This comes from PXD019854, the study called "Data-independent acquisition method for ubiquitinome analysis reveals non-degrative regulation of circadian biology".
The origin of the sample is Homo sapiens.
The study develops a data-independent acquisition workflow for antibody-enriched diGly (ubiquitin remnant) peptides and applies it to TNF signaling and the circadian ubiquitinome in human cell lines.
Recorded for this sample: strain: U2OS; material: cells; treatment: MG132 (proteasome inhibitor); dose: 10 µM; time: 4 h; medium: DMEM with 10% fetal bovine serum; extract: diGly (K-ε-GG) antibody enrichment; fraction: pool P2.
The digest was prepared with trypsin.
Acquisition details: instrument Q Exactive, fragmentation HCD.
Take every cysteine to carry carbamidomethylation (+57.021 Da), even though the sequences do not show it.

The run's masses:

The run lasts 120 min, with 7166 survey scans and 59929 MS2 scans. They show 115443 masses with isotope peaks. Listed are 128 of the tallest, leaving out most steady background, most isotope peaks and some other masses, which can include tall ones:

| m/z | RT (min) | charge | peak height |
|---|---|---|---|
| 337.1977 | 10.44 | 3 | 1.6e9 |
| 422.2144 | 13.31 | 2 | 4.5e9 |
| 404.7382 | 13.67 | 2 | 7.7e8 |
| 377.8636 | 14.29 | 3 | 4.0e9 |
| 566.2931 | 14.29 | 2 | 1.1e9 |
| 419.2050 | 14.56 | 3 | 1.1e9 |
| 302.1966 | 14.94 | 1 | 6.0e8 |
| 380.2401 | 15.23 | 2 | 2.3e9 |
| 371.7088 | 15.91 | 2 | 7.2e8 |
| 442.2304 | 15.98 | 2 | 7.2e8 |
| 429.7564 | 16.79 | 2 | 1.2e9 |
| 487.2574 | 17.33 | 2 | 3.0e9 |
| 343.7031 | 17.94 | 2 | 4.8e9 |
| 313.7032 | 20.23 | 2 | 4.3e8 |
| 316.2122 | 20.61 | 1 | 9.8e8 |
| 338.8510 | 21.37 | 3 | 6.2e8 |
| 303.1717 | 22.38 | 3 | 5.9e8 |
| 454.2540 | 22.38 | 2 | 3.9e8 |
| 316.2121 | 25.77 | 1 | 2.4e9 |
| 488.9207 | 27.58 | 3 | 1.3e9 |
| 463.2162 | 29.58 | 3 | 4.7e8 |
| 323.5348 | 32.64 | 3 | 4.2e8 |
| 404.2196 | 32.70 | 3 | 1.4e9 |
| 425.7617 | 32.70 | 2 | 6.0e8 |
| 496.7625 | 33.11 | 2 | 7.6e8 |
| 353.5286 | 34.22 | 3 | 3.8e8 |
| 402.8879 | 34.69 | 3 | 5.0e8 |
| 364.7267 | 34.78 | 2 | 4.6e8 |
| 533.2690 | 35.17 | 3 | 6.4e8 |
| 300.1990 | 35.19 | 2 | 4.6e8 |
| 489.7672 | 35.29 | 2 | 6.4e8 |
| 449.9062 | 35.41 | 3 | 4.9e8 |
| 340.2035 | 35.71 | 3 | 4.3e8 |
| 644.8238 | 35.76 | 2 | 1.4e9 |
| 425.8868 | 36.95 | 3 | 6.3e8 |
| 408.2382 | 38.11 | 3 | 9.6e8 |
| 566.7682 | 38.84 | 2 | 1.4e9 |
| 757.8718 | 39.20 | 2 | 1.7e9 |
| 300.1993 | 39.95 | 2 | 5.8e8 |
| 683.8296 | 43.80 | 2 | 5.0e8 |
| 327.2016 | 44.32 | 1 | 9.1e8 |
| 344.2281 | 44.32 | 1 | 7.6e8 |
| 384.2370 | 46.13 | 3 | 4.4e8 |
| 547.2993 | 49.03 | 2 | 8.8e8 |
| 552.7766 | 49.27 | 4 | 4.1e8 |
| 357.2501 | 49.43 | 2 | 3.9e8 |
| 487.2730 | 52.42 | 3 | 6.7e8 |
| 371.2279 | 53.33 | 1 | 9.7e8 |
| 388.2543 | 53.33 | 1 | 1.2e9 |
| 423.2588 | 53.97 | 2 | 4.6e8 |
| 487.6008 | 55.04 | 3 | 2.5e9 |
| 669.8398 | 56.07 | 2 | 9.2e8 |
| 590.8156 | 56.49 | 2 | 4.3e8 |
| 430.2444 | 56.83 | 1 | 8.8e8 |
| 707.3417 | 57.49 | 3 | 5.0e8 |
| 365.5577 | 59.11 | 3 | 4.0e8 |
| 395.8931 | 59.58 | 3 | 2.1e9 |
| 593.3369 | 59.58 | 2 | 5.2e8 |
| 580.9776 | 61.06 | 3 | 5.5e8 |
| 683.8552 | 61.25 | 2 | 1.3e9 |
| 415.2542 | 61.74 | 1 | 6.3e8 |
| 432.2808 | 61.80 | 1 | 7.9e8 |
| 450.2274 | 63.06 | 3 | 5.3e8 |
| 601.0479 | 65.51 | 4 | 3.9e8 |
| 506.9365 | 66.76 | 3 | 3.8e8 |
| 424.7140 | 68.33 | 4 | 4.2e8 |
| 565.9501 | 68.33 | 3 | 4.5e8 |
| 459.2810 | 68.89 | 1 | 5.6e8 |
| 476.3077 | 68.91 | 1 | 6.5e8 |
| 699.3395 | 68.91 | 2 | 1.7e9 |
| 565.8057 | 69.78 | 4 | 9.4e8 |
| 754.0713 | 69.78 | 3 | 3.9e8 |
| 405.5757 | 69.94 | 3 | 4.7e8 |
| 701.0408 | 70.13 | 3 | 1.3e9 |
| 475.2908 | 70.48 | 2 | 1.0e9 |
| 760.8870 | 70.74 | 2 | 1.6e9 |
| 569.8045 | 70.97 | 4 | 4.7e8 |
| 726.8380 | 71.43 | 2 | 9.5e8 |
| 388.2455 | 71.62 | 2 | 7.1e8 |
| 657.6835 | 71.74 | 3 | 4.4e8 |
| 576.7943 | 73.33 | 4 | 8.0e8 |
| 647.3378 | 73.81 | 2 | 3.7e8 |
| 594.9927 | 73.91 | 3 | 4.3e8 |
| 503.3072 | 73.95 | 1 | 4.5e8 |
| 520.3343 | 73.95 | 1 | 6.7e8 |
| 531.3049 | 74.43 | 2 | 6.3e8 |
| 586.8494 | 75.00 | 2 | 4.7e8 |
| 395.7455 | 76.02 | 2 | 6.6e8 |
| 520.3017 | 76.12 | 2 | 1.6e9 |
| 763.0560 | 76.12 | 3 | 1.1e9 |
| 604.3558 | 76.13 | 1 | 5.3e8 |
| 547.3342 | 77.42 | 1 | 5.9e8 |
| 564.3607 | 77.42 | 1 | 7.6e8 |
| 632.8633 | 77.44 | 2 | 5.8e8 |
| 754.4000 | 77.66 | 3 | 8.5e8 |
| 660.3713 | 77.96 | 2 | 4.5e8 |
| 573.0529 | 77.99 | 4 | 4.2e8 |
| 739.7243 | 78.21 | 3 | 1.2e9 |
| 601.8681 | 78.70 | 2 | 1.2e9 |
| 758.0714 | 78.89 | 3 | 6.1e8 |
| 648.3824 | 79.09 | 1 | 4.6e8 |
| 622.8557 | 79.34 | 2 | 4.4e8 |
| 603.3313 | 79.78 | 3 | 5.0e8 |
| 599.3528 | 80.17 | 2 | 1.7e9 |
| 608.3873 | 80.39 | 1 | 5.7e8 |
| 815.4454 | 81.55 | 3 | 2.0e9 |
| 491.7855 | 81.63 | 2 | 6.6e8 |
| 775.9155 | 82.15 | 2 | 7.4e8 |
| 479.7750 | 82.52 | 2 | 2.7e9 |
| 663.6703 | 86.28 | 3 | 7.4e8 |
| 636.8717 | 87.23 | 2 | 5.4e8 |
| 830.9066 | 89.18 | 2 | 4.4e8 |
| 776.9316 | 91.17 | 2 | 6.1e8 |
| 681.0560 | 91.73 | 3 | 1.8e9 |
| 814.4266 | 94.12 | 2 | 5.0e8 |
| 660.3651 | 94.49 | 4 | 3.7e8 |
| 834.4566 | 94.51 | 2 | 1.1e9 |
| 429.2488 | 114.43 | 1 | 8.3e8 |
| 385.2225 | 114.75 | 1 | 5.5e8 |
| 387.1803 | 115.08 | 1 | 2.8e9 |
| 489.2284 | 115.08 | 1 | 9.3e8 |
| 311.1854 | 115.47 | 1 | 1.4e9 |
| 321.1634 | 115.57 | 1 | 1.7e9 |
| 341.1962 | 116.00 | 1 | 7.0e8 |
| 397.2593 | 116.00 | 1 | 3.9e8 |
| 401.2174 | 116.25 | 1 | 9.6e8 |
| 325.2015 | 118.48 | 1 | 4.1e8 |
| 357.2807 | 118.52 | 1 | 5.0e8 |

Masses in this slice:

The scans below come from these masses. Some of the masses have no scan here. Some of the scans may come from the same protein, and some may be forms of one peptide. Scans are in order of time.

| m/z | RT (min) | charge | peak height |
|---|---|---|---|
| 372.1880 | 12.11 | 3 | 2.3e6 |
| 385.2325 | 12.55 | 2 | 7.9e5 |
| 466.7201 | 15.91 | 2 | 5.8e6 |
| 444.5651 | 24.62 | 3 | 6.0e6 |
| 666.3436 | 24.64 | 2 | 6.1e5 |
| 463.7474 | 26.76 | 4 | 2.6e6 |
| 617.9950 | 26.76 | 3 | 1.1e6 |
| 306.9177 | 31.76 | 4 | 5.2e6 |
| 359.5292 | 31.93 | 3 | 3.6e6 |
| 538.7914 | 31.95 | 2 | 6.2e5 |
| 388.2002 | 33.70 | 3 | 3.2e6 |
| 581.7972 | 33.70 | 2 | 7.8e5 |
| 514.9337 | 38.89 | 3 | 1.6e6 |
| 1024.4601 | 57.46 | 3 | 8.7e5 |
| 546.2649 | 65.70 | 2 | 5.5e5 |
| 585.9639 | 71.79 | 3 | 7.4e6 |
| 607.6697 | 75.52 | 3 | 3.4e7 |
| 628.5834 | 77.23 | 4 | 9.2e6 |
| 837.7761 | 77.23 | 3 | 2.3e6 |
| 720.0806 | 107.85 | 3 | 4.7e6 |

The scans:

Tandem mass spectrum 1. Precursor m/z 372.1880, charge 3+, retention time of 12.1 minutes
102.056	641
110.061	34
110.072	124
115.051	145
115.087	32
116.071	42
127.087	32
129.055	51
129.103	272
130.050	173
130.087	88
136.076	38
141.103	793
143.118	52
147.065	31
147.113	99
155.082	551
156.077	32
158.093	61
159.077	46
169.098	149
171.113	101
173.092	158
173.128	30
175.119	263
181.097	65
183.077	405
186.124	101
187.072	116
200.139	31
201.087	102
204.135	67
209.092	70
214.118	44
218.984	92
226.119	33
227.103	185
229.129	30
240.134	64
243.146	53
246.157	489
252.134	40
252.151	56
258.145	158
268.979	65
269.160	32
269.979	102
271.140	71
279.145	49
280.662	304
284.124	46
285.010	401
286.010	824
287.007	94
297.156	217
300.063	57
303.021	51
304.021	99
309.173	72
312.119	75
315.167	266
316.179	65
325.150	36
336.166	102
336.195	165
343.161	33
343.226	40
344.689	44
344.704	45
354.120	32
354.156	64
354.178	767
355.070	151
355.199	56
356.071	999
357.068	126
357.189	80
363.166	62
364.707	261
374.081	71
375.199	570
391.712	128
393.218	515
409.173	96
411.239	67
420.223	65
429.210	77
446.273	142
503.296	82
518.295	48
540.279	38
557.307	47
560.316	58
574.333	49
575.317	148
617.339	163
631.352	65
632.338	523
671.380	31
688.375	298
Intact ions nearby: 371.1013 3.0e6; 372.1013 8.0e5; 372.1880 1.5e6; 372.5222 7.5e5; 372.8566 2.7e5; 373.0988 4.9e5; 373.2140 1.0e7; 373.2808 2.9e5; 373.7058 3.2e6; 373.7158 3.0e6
Top candidate: EAEPAK[GG]EAR
Match confidence: 0.99
Source protein: Nischarin (NISCH, Q9Y2I1)
Peak assignments: 102.056 a1; 375.199 y3; 393.218 y6^2; 246.157 y2; 183.077 b2-18; 688.375 y5; 175.119 y1; 617.339 y4; 173.092 a2; 201.087 b2; 409.173 b4-18; 357.189 y3-18; 312.119 b3-18; 309.173 y4^2; 411.239 internal PAK[GG]; 158.093 y1-17; 344.689 y5^2; 540.279 internal EPAK[GG]; 229.129 y2-17

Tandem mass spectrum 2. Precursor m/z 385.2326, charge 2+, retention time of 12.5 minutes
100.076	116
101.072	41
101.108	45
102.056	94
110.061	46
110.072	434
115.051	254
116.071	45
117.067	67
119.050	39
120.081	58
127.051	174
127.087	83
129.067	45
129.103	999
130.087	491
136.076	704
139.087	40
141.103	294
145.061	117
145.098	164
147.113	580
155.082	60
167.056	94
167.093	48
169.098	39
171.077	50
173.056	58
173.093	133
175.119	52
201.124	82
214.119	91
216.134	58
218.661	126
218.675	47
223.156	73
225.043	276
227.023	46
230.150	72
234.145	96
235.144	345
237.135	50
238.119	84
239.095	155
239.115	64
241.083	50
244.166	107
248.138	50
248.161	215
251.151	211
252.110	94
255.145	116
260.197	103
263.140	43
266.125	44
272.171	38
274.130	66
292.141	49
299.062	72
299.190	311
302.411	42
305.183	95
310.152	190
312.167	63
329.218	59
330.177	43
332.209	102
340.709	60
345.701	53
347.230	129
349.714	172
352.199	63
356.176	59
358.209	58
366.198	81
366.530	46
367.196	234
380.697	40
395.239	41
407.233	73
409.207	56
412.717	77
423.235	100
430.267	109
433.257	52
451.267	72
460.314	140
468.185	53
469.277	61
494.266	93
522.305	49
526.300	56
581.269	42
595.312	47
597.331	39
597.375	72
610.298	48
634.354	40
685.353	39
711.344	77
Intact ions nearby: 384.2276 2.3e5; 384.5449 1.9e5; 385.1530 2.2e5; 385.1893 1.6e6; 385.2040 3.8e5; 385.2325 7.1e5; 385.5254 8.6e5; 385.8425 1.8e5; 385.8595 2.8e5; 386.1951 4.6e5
Top candidate: ATHLVTK
Match confidence: 0.99
Source protein: Serine/threonine-protein kinase SIK3 (SIK3, Q9Y2K2)
Peak assignments: 129.103 y1-18; 147.113 y1; 130.087 y1-17; 110.072 imm. H; 299.190 y5^2; 248.161 y2; 310.152 b3; 349.714 y6^2; 145.098 a2; 460.314 y4; 173.093 b2; 347.230 y3; 423.235 b4; 451.267 internal THLV; 230.150 y2-18; 597.375 y5; 352.199 internal THL; 155.082 b2-18; 340.709 y6-18^2; 329.218 y3-18; 522.305 b5; 292.141 b3-18; 101.108 imm. K; 395.239 a4

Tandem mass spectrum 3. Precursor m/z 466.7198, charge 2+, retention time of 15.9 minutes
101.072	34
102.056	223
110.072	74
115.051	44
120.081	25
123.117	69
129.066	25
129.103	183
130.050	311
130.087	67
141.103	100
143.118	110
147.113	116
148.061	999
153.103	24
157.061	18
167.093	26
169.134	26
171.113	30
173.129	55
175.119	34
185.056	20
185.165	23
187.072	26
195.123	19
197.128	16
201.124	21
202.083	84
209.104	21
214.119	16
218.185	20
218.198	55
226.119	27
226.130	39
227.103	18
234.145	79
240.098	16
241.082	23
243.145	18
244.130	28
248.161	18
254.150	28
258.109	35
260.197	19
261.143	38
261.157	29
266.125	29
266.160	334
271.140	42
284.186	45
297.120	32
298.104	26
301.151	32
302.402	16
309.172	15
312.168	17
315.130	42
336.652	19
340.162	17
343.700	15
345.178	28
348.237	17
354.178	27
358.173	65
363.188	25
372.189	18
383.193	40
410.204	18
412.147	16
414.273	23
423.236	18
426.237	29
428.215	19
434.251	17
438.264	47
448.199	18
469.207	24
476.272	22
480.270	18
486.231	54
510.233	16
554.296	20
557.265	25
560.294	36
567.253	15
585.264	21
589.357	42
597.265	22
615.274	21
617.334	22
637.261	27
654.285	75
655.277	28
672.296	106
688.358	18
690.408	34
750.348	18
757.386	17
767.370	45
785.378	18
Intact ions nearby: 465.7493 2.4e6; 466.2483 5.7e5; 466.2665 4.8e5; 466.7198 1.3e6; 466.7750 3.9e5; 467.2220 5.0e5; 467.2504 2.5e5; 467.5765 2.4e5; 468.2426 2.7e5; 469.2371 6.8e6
Top candidate: DK[GG]QEGIE
Match confidence: 0.65
Source protein: DNA-directed RNA polymerase II subunit RPB11-a (POLR2J, P52435), if the peptide is right
Peak assignments: 148.061 y1; 130.050 y1-18; 102.056 imm. E; 672.296 b5; 654.285 b5-18; 358.173 b2; 486.231 b3; 767.370 b6-18; 315.130 internal QEG; 261.143 y2; 101.072 imm. Q; 297.120 internal QEG-18; 557.265 internal K[GG]QEG; 469.207 b3-17; 597.265 b4-18; 615.274 b4; 336.652 b5^2; 428.215 internal QEGI; 785.378 b6; 340.162 b2-18; 757.386 a6

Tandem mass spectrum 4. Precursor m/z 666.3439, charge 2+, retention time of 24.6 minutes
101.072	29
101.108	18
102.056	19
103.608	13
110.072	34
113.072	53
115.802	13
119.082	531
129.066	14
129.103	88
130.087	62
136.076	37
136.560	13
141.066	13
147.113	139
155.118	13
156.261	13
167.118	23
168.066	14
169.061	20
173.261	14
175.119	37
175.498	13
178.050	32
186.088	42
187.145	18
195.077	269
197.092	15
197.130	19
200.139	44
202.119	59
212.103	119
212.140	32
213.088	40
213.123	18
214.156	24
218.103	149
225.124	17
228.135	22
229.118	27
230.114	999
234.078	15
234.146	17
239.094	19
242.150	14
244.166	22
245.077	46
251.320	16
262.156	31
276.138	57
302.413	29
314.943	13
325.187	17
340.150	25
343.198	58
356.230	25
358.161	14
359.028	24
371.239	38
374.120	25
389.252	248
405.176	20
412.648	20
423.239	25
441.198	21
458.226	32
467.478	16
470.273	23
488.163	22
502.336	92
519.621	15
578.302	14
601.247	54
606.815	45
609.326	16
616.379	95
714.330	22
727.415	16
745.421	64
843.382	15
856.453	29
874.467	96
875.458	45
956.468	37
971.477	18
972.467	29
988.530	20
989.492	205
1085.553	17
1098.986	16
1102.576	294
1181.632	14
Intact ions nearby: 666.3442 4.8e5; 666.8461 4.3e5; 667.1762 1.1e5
Top candidate: TQLDEENLK[GG]K
Match confidence: 0.99
Source protein: Serine/threonine-protein kinase SIK3 (SIK3, Q9Y2K2)
Peak assignments: 230.114 b2; 1102.576 y8; 389.252 y2; 989.492 y7; 147.113 y1; 212.103 b2-18; 874.467 y6; 616.379 y4; 502.336 y3; 129.103 y1-18; 745.421 y5; 130.087 y1-17; 202.119 a2; 343.198 b3; 245.077 internal DE; 606.815 y9-18^2; 200.139 internal NL-28; 213.088 b2-17; 371.239 y2-18; 458.226 b4; 101.072 imm. Q; 972.467 y7-17; 856.453 y6-18; 229.118 internal LD; 374.120 internal DEE; 340.150 internal LDE-18; 356.230 internal LK[GG]; 214.156 internal QL-28; 470.273 internal NLK[GG]; 228.135 internal NL; 488.163 internal DEEN; 441.198 b4-17; 102.056 imm. E; 101.108 imm. K; 971.477 y7-18; 325.187 b3-18; 1085.553 y8-17; 727.415 y5-18; 242.150 internal QL; 358.161 internal LDE

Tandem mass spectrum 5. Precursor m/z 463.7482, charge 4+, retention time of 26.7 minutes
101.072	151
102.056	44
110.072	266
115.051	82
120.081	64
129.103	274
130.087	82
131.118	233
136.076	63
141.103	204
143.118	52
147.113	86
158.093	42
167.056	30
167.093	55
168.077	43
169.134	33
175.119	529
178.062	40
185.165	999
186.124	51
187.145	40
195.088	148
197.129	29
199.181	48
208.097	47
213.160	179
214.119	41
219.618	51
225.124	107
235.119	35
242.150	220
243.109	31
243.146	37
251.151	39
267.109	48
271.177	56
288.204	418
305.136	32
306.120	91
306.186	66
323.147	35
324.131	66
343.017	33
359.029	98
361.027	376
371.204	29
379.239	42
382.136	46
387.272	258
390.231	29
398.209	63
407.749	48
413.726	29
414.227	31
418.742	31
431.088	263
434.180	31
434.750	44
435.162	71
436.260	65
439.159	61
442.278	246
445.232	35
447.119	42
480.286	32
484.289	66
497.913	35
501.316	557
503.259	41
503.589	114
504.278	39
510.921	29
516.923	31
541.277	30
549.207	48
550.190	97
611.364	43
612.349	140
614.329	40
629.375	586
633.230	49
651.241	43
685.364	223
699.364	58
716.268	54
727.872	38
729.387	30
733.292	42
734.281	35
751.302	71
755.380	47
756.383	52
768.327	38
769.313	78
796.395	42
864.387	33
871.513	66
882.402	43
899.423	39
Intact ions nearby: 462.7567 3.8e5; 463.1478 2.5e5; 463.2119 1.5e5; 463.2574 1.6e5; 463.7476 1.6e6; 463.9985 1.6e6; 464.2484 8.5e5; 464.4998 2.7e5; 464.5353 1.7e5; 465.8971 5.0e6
Top candidate: VLQGHEDTTK[GG]QNVLR
Match confidence: 0.99
Source protein: TBC1 domain family member 8 (TBC1D8, O95759)
Peak assignments: 185.165 a2; 629.375 y5; 501.316 y4; 175.119 y1; 288.204 y2; 110.072 imm. H; 387.272 y3; 242.150 internal LQ; 213.160 b2; 101.072 imm. Q; 195.088 internal GH; 612.349 y5-17; 306.120 internal GHE-18; 871.513 y6; 324.131 internal GHE; 484.289 y4-17; 436.260 y6^2; 439.159 internal GHED; 271.177 y2-17; 167.093 internal GH-28; 756.383 y12^2; 186.124 internal NV-28; 267.109 internal HE; 382.136 internal HED; 102.056 imm. E; 158.093 y1-17; 214.119 internal NV; 727.872 y11^2; 323.147 internal QGH; 243.109 internal QN; 371.204 internal K[GG]Q

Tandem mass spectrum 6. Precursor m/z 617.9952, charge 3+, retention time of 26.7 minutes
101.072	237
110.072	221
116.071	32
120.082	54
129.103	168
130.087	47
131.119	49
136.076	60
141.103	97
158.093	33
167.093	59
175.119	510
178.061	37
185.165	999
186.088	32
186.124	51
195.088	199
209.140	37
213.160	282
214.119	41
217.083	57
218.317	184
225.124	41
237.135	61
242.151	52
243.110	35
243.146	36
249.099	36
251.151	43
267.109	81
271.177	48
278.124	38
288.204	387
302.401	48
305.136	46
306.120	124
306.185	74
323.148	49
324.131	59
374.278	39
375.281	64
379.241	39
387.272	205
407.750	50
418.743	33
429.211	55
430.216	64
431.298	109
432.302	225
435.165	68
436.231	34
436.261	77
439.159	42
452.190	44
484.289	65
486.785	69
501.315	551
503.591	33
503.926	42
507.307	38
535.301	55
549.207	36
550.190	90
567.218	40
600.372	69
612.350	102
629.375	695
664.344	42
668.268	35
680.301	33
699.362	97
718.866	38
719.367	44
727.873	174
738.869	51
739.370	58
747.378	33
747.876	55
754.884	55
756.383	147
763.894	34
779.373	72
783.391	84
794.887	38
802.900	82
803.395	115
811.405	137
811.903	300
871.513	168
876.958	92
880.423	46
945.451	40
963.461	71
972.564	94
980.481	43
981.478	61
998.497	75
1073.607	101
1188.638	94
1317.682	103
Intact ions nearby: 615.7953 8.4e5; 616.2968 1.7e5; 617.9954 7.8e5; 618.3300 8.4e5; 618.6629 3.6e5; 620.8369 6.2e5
Same neutral mass as scan 5, in a different charge state and at about the same time. The peaks in common include scan 5's y2, y3, y4, y5, y6, y6^2, y11^2 and y12^2.
Top candidate: VLQGHEDTTK[GG]QNVLR
Match confidence: 0.99
Source protein: TBC1 domain family member 8 (TBC1D8, O95759)
Peak assignments: 185.165 a2; 629.375 y5; 501.315 y4; 175.119 y1; 288.204 y2; 811.903 y13-17^2; 213.160 b2; 101.072 imm. Q; 110.072 imm. H; 387.272 y3; 195.088 internal GH; 727.873 y11^2; 871.513 y6; 756.383 y12^2; 811.405 y13-18^2; 306.120 internal GHE-18; 1317.682 y10; 612.350 y5-17; 1073.607 y8; 972.564 y7; 1188.638 y9; 876.958 y14^2; 267.109 internal HE; 436.261 y6^2; 779.373 b7; 963.461 b9-18; 486.785 y7^2; 484.289 y4-17; 981.478 b9; 167.093 internal GH-28; 324.131 internal GHE; 217.083 internal DT; 535.301 b5; 747.876 y12-17^2; 242.151 internal LQ; 186.124 internal NV-28; 323.148 internal QGH; 271.177 y2-17; 880.423 b8; 452.190 internal QGHE; 719.367 y11-17^2; 439.159 internal GHED; 664.344 b6; 214.119 internal NV; 718.866 y11-18^2; 507.307 a5; 249.099 internal HE-18; 243.110 internal QN; 436.231 internal LQGH; 158.093 y1-17; 747.378 y12-18^2; 186.088 internal QG

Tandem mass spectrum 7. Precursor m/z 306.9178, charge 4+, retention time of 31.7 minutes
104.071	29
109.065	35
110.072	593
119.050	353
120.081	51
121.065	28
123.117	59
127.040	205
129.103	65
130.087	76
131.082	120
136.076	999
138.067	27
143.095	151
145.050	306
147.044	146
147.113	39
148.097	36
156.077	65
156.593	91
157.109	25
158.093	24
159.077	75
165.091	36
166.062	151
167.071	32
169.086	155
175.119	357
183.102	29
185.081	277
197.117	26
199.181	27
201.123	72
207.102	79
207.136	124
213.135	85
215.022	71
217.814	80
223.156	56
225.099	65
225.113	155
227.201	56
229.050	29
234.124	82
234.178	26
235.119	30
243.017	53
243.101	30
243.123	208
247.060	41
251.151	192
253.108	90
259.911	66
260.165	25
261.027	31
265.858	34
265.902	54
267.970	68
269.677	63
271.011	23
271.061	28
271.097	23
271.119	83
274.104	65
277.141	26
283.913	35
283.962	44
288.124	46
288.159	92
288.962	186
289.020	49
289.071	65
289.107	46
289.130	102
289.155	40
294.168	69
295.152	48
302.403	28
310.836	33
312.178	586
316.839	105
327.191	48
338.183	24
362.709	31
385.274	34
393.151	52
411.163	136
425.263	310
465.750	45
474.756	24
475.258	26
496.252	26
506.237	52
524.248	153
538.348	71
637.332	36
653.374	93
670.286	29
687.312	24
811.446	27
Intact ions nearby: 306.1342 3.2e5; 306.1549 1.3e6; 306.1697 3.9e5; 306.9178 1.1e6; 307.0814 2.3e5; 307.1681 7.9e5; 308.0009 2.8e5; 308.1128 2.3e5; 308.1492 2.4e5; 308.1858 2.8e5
Top candidate: YIHSADIIHR
Match confidence: 0.99
Source protein: Mitogen-activated protein kinase 14 (MAPK14, Q16539)
Peak assignments: 136.076 imm. Y; 110.072 imm. H; 312.178 y2; 175.119 y1; 425.263 y3; 411.163 internal HSAD; 316.839 y8^3; 653.374 y5; 156.593 y2^2; 213.135 y3^2; 538.348 y4; 294.168 y2-18; 274.104 internal SAD; 269.677 y4^2; 327.191 y5^2; 295.152 y2-17; 465.750 y8-18^2; 362.709 y6^2; 811.446 y7; 475.258 y8^2+i; 157.109 y1-18; 687.312 b6; 474.756 y8^2; 158.093 y1-17; 338.183 internal IHS

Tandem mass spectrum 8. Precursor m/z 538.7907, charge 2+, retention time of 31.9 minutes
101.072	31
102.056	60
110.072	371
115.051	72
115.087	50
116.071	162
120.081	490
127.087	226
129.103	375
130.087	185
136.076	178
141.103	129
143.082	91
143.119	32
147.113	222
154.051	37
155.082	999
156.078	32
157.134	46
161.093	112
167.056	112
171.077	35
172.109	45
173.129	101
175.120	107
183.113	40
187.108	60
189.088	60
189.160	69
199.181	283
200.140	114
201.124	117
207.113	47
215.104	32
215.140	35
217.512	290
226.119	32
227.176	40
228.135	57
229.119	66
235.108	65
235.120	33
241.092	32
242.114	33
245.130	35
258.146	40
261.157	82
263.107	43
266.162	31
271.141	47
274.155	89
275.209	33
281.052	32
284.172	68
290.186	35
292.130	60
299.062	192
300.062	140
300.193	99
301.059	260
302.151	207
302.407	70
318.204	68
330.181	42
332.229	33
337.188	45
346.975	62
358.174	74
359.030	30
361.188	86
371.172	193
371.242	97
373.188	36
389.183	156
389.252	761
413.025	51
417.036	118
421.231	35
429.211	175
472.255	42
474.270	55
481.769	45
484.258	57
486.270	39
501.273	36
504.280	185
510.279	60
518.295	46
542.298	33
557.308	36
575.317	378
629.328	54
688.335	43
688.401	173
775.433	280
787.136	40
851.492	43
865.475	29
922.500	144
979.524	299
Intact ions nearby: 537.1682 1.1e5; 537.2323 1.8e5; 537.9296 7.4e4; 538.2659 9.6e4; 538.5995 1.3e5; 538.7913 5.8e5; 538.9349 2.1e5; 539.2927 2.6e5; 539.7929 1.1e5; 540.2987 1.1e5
Top candidate: PGFSIADK[GG]K
Match confidence: 0.99
Source protein: Large ribosomal subunit protein uL5 (RPL11, P62913)
Peak assignments: 155.082 b2; 389.252 y2; 120.081 imm. F; 575.317 y4; 129.103 y1-18; 979.524 y8; 775.433 y6; 127.087 a2; 147.113 y1; 302.151 b3; 371.172 b4-18; 130.087 y1-17; 504.280 y3; 429.211 internal ADK[GG]; 688.401 y5; 389.183 b4; 922.500 y7; 201.124 internal SI; 173.129 internal SI-28; 371.242 y2-18; 274.155 a3; 361.188 a4; 358.174 internal DK[GG]; 235.108 internal FS; 292.130 internal GFS; 484.258 b5-18; 207.113 internal FS-28; 688.335 b7; 183.113 internal SI-18; 486.270 y3-18; 557.308 y4-18; 542.298 internal IADK[GG]

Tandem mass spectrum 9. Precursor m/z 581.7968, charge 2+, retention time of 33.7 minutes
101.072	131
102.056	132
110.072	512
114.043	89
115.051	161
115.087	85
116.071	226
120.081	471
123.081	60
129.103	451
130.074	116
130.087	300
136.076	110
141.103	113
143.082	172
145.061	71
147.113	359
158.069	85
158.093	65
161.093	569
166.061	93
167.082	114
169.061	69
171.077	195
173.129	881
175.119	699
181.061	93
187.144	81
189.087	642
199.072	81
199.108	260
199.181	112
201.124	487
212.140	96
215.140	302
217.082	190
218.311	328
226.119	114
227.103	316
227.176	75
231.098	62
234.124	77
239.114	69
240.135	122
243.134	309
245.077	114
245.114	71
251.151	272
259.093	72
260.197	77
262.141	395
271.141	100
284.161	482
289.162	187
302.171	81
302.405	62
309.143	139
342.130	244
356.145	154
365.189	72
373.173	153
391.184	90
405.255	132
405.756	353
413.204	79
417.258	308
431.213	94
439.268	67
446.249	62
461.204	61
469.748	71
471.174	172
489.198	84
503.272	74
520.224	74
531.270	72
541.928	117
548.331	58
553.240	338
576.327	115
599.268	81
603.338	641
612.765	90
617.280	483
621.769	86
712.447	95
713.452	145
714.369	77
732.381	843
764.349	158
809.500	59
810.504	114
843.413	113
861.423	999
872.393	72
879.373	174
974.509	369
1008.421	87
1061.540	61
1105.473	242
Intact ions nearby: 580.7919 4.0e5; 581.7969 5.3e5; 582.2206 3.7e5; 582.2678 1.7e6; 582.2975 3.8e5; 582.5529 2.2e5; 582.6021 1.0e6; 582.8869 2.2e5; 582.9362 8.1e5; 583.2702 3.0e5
Top candidate: TSLEEWK[GG]R
Match confidence: 0.99
Source protein: TRPM8 channel-associated factor 2 (TCAF2, A6NFQ2)
Peak assignments: 861.423 y5; 732.381 y4; 175.119 y1; 189.087 b2; 603.338 y3; 161.093 a2; 284.161 b3-18; 974.509 y6; 417.258 y2; 171.077 b2-18; 102.056 imm. E; 843.413 y5-18; 431.213 b4; 302.171 b3; 413.204 b4-18; 714.369 y4-18; 531.270 y7^2; 158.093 y1-17; 1061.540 y7

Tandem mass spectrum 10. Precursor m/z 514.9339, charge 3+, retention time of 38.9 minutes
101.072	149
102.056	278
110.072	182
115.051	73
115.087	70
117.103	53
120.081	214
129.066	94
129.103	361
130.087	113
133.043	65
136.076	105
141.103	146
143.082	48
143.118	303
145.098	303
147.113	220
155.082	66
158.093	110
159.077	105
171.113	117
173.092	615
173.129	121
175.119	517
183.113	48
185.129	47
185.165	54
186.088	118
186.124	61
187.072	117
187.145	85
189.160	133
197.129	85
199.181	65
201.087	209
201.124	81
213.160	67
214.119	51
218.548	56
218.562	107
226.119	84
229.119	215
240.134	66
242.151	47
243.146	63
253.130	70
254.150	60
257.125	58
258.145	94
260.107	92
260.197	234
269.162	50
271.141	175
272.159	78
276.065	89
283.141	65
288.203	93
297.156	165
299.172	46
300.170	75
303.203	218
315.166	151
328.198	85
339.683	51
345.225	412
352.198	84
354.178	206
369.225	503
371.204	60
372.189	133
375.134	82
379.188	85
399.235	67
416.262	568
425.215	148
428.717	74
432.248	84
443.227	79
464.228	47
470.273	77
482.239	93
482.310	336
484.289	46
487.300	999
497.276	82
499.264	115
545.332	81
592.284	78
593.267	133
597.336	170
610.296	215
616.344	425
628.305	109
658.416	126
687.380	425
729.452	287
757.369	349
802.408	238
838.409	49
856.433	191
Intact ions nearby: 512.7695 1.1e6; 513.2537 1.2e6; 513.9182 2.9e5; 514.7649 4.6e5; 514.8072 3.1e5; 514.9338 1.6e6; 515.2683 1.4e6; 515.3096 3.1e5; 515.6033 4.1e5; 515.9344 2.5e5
Top candidate: EK[GG]AGQLDAEAAGLR
Match confidence: 0.99
Source protein: Leucine zipper putative tumor suppressor 2 (LZTS2, Q9BRK4)
Peak assignments: 487.300 y5; 416.262 y4; 175.119 y1; 687.380 y7; 616.344 y6; 345.225 y3; 102.056 a1; 802.408 y8; 610.296 b5-18; 354.178 b2-18; 101.072 imm. Q; 425.215 b3-18; 372.189 b2; 499.264 internal K[GG]AGQ; 158.093 y1-17; 628.305 b5; 288.203 y2; 482.239 b4-18; 328.198 y3-17; 443.227 b3; 470.273 y5-17; 428.717 b7^2; 399.235 y4-17; 371.204 internal K[GG]AG; 257.125 internal AGQ; 838.409 b7-18; 464.228 b8^2; 242.151 internal AGL; 299.172 internal GQL
Looks chimeric with: TAVCDIPPR (2+), giving 173.092 b2; 272.159 b3; 369.225 y3; 482.310 y4; 597.336 y5; 757.369 y6; 856.433 y7

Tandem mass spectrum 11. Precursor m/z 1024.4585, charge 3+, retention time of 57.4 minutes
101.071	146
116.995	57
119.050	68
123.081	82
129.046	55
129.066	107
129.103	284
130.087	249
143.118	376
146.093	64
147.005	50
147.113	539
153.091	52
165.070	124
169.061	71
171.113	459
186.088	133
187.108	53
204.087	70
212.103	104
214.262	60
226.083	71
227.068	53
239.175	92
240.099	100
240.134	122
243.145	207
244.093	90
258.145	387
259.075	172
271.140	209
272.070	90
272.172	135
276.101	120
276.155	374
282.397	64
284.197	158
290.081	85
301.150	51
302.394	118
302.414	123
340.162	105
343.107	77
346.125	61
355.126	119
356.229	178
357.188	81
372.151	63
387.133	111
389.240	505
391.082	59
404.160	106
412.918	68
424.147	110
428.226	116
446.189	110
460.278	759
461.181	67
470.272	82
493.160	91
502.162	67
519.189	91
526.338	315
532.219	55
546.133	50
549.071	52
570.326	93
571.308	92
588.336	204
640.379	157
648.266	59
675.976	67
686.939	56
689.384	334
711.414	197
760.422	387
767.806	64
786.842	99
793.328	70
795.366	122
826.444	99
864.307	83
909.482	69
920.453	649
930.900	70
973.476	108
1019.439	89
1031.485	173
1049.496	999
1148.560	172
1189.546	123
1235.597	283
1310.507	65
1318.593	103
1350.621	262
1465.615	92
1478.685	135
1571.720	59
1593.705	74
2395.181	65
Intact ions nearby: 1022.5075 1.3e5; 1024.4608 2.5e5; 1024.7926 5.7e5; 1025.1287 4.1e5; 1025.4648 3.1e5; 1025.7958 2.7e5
Top candidate: AVIK[GG]NADM[Oxidation]SEEM[Oxidation]QQDSVECATQALEK
Match confidence: 0.99
Source protein: Dynein light chain 1, cytoplasmic (DYNLL1, P63167)
Peak assignments: 1049.496 y9; 460.278 y4; 920.453 y8; 147.113 y1; 389.240 y3; 171.113 b2; 760.422 y7; 258.145 y2-18; 143.118 a2; 276.155 y2; 689.384 y6; 526.338 b4; 129.103 y1-18; 1235.597 y11; 1350.621 y12; 130.087 y1-17; 588.336 y5; 711.414 b6; 356.229 internal IK[GG]; 1031.485 y9-18; 1148.560 y10; 284.197 b3; 640.379 b5; 101.071 imm. Q; 1478.685 y13; 186.088 internal NA; 1189.546 b10; 795.366 y14-17^2; 276.101 internal M[Oxidation]Q; 428.226 internal K[GG]NA; 973.476 b8; 404.160 internal M[Oxidation]QQ; 1318.593 b11; 826.444 b7; 570.326 y5-18; 571.308 y5-17; 493.160 internal M[Oxidation]SEE; 519.189 internal M[Oxidation]QQD; 244.093 internal QD; 272.070 internal EC-18; 290.081 internal EC; 470.272 internal IK[GG]N; 357.188 internal K[GG]N; 1593.705 b13; 909.482 b8-64; 461.181 internal CATQ; 372.151 internal QQD; 346.125 internal SEE; 187.108 internal SV; 301.150 internal ATQ

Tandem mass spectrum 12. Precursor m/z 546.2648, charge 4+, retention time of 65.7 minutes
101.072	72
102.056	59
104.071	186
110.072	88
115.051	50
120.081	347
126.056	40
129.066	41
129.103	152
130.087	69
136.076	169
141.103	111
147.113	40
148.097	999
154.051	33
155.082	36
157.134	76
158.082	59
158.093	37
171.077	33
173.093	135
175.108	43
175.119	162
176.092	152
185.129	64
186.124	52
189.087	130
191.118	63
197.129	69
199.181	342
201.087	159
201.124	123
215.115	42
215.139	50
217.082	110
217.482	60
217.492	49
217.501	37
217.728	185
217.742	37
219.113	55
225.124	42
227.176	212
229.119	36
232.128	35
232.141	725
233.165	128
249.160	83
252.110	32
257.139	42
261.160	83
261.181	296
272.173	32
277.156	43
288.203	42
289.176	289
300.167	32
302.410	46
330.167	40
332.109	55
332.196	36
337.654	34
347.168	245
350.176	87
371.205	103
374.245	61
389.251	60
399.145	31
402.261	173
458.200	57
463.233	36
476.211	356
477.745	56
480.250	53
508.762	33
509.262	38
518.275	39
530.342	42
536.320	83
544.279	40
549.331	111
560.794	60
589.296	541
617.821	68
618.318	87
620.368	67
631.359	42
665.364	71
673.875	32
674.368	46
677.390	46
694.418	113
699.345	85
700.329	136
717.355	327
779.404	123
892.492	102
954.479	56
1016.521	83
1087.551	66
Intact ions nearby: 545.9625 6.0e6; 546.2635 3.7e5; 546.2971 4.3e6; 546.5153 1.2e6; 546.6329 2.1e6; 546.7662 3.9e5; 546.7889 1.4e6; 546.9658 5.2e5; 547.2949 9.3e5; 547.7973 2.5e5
Top candidate: not identified

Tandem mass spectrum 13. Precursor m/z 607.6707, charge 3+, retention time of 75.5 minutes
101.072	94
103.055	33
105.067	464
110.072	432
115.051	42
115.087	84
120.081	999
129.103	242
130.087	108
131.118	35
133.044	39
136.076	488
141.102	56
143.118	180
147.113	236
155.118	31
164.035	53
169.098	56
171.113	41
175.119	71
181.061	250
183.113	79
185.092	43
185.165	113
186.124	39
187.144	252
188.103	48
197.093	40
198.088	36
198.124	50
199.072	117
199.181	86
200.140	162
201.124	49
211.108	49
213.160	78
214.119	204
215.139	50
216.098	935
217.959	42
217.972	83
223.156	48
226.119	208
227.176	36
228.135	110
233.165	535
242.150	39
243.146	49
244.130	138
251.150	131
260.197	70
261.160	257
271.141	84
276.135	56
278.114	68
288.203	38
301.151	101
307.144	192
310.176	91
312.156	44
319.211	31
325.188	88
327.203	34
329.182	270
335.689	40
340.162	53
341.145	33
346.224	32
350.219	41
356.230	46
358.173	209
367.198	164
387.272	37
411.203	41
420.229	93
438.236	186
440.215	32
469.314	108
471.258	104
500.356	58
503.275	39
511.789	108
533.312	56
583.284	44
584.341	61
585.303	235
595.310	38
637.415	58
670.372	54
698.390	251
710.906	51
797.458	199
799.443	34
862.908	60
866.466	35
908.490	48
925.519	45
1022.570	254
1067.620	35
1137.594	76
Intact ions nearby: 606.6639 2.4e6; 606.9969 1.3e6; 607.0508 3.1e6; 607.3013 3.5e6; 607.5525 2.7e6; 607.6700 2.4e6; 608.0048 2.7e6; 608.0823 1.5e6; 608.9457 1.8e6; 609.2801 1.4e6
Top candidate: SQLLK[GG]DPQVLFAGYK
Match confidence: 0.99
Source protein: DNA-directed RNA polymerase II subunit RPB11-a (POLR2J, P52435) (or a close relative)
Peak assignments: 120.081 imm. F; 216.098 b2; 233.165 internal LF-28; 136.076 imm. Y; 329.182 b3; 261.160 internal LF; 1022.570 y9; 698.390 y6; 129.103 y1-18; 147.113 y1; 585.303 y5; 358.173 internal K[GG]D; 226.119 internal PQ; 797.458 y7; 438.236 y4; 367.198 y3; 200.140 internal QV-28; 199.072 b2-17; 185.165 internal VL-28; 228.135 internal QV; 130.087 y1-17; 469.314 internal LLK[GG]; 511.789 y9^2; 471.258 internal LK[GG]D; 101.072 imm. Q; 420.229 y4-18; 310.176 y2; 325.188 internal PQV; 199.181 internal LL-28; 213.160 internal VL; 1137.594 y10; 584.341 internal LLK[GG]D; 276.135 internal FAG; 198.124 internal PQ-28; 211.108 y4-17^2; 188.103 a2; 908.490 y8-17; 356.230 internal LK[GG]; 925.519 y8; 312.156 b3-17; 583.284 internal K[GG]DPQ; 503.275 y9-17^2; 242.150 internal QL; 227.176 internal LL; 198.088 b2-18; 341.145 internal DPQ; 440.215 internal DPQV

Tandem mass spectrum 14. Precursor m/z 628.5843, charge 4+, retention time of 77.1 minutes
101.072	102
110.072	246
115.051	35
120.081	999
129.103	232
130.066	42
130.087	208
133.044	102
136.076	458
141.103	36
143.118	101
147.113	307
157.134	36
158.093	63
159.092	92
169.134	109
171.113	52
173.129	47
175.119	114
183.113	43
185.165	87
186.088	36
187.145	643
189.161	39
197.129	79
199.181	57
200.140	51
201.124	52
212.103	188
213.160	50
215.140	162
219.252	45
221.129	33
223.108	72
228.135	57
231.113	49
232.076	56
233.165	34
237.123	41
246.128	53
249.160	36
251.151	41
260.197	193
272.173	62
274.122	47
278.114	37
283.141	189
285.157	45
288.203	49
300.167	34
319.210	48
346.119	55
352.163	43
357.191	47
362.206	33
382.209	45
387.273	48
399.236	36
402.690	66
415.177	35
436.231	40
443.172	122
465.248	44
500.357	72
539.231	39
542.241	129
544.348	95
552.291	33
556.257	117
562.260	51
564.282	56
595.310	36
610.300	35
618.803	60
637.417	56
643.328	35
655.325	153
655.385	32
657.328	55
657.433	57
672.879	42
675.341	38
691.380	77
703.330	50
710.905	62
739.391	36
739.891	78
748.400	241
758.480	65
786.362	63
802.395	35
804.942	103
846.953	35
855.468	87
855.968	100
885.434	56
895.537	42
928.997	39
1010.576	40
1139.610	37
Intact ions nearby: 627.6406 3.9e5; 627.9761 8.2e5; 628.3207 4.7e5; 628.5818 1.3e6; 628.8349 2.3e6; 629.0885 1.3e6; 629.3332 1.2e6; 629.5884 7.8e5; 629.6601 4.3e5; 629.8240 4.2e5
Top candidate: VPNACLFTINK[GG]EDHTLGNIIK
Match confidence: 0.99
Source protein: DNA-directed RNA polymerase II subunit RPB11-a (POLR2J, P52435) (or a close relative)
Peak assignments: 120.081 imm. F; 187.145 y3^2; 147.113 y1; 110.072 imm. H; 748.400 y12^2; 129.103 y1-18; 130.087 y1-17; 260.197 y2; 283.141 internal PNA; 212.103 internal PN; 215.140 internal TI; 655.325 b6; 542.241 b5; 443.172 internal PNAC; 556.257 internal PNACL; 169.134 a2; 804.942 y13^2; 133.044 imm. C(cam); 143.118 internal LG-28; 855.968 y14^2+i; 544.348 y5; 855.468 y14^2; 197.129 b2; 739.891 y12-17^2; 691.380 y11^2; 758.480 y7; 158.093 internal NA-28; 228.135 internal IN; 657.433 y6; 232.076 internal AC; 885.434 b8-18; 346.119 internal NAC; 246.128 internal CL-28; 171.113 internal LG; 200.140 internal IN-28; 703.330 internal PNACLF; 357.191 internal NK[GG]; 274.122 internal CL; 285.157 internal LGN; 382.209 b4; 895.537 y8; 1010.576 y9; 928.997 y15^2; 1139.610 y10; 186.088 internal NA; 739.391 y12-18^2; 846.953 y14-17^2; 802.395 b7; 362.206 internal LFT

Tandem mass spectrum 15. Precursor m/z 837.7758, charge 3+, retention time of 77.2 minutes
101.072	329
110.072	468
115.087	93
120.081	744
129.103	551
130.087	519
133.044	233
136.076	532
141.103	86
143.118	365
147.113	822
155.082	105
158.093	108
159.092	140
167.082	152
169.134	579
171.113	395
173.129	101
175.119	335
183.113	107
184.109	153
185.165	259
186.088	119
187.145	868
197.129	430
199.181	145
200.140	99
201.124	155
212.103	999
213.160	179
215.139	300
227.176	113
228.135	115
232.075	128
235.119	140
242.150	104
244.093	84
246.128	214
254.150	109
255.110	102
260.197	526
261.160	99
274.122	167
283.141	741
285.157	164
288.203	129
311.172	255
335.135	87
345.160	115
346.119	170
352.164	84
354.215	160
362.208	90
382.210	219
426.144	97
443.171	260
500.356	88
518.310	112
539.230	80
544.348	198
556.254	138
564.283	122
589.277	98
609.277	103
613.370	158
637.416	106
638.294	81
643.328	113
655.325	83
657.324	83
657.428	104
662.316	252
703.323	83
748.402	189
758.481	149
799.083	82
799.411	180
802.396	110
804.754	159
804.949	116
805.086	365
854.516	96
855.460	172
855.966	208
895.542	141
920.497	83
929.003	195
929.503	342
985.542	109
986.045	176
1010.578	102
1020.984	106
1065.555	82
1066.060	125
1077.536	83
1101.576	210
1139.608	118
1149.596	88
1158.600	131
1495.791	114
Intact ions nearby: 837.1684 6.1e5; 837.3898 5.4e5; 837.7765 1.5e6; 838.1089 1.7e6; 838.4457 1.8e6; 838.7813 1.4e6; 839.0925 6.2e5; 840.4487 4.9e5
The same neutral mass as scan 14, in a different charge state and at about the same time. The peaks in common include that scan's y7, y8, y9, y10, y12^2, y13^2, y14^2 and y15^2.
Top candidate: VPNACLFTINK[GG]EDHTLGNIIK
Match confidence: 0.99
Source protein: DNA-directed RNA polymerase II subunit RPB11-a (POLR2J, P52435) (or a close relative)
Peak assignments: 187.145 y3^2; 147.113 y1; 120.081 imm. F; 283.141 internal PNA; 169.134 a2; 129.103 y1-18; 260.197 y2; 130.087 y1-17; 110.072 imm. H; 197.129 b2; 805.086 y20^3+i; 929.503 y15^2+i; 443.171 internal PNAC; 311.172 b3; 133.044 imm. C(cam); 382.210 b4; 855.966 y14^2+i; 544.348 y5; 929.003 y15^2; 748.402 y12^2; 986.045 y16^2+i; 855.460 y14^2; 346.119 internal NAC; 285.157 internal LGN; 354.215 a4; 804.754 y20^3; 758.481 y7; 895.542 y8; 556.254 internal PNACL; 1066.060 y17^2+i; 1139.608 y10; 804.949 y13^2; 345.160 internal ACL; 1495.791 y12; 802.396 b7; 985.542 y16^2; 657.428 y6; 1010.578 y9; 362.208 internal LFT; 1149.596 y19-17^2; 920.497 y15-17^2; 655.325 b6; 703.323 internal PNACLF; 1065.555 y17^2; 638.294 b6-17

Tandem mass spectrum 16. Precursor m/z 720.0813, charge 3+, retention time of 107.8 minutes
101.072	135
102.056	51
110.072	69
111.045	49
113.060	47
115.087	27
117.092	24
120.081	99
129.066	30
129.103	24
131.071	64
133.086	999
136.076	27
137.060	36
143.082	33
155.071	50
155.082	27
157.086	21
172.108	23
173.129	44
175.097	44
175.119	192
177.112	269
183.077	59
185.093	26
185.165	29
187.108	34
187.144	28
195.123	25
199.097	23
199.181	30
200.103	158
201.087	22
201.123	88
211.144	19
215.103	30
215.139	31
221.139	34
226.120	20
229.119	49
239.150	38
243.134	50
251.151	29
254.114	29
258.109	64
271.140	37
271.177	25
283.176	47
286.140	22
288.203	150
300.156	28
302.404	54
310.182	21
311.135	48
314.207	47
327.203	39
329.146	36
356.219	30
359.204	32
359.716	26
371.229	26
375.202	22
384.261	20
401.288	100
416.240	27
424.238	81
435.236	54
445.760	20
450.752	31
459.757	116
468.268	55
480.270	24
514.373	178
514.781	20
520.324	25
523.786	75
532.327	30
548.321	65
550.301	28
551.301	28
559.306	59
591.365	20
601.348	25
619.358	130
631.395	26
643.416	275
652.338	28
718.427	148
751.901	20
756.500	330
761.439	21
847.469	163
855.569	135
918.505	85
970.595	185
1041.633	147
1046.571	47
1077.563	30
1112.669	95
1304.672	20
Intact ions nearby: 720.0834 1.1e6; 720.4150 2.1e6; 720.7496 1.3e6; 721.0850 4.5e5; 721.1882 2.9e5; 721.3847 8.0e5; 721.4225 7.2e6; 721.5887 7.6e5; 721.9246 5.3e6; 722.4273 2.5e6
Top candidate: SPLHLAVEAQAADVLELLLR
Match confidence: 0.99
Source protein: NF-kappa-B inhibitor beta (NFKBIB, Q15653)
Peak assignments: 756.500 y6; 643.416 y5; 175.119 y1; 970.595 y8; 514.373 y4; 847.469 b8; 200.103 internal AQ; 288.203 y2; 718.427 b7; 1041.633 y9; 855.569 y7; 101.072 imm. Q; 619.358 b6; 459.757 b9^2; 401.288 y3; 1112.669 y10; 201.123 internal VE-28; 918.505 b9; 424.238 b8^2; 523.786 b10^2; 110.072 imm. H; 548.321 b5; 258.109 internal AAD; 559.306 b11^2; 183.077 internal EA-18; 435.236 b4; 102.056 imm. E; 243.134 internal LE; 229.119 internal VE; 311.135 internal EAQ-18; 1046.571 b10; 271.140 internal AQA; 329.146 internal EAQ; 187.108 internal DV-28; 143.082 internal AA; 450.752 b9-18^2; 215.139 internal LE-28; 356.219 internal LEL; 532.327 internal PLHLA; 215.103 internal DV; 251.151 internal LH; 652.338 b13^2; 550.301 b11-18^2; 300.156 internal AVE; 115.087 internal AA-28; 359.716 b7^2; 631.395 internal PLHLAV; 185.093 b2; 601.348 b6-18; 271.177 y2-17; 520.324 a5; 172.108 internal AQ-28; 286.140 internal ADV; 201.087 internal EA; 761.439 y14-18^2; 310.182 b6^2; 591.365 a6; 514.781 b10-18^2; 384.261 y3-17; 211.144 internal PL

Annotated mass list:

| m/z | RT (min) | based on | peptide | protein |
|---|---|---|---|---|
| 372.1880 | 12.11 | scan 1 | EAEPAK[GG]EAR | NISCH |
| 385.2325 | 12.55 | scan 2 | ATHLVTK | SIK3 |
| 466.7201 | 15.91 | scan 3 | DK[GG]QEGIE (uncertain) | POLR2J, if the peptide is right |
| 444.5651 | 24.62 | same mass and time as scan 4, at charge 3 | TQLDEENLK[GG]K | SIK3 |
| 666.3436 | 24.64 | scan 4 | TQLDEENLK[GG]K | SIK3 |
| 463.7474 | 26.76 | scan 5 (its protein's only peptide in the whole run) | VLQGHEDTTK[GG]QNVLR | TBC1D8 (rests on one peptide) |
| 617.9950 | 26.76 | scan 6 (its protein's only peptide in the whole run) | VLQGHEDTTK[GG]QNVLR | TBC1D8 (rests on one peptide) |
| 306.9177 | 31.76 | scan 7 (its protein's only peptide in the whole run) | YIHSADIIHR | MAPK14 (rests on one peptide) |
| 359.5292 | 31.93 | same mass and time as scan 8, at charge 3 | PGFSIADK[GG]K | RPL11 |
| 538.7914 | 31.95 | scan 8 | PGFSIADK[GG]K | RPL11 |
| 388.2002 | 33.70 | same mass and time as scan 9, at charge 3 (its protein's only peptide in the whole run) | TSLEEWK[GG]R | TCAF2 (rests on one peptide) |
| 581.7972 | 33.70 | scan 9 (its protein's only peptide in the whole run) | TSLEEWK[GG]R | TCAF2 (rests on one peptide) |
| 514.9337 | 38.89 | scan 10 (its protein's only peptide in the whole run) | EK[GG]AGQLDAEAAGLR | LZTS2 (rests on one peptide) |
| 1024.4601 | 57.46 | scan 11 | AVIK[GG]NADM[Oxidation]SEEM[Oxidation]QQDSVECATQALEK | DYNLL1 |
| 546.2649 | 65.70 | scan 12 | not assigned | - |
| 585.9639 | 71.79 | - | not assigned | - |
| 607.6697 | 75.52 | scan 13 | SQLLK[GG]DPQVLFAGYK | POLR2J (or a close relative) |
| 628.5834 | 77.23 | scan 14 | VPNACLFTINK[GG]EDHTLGNIIK | POLR2J (or a close relative) |
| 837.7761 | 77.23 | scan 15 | VPNACLFTINK[GG]EDHTLGNIIK | POLR2J (or a close relative) |
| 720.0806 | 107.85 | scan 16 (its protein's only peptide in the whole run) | SPLHLAVEAQAADVLELLLR | NFKBIB (rests on one peptide) |

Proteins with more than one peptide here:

- Scans 2 and 4: 2 peptides of Serine/threonine-protein kinase SIK3 (SIK3, Q9Y2K2). These scans cover residues 83-89 and 100-109 of its 1321 residues.
- Scans 13, 14 and 15: 2 peptides of DNA-directed RNA polymerase II subunit RPB11-a (POLR2J, P52435). These scans cover residues 27-62 of its 117 residues. Each could also come from a close relative. Scan 3 may belong here too.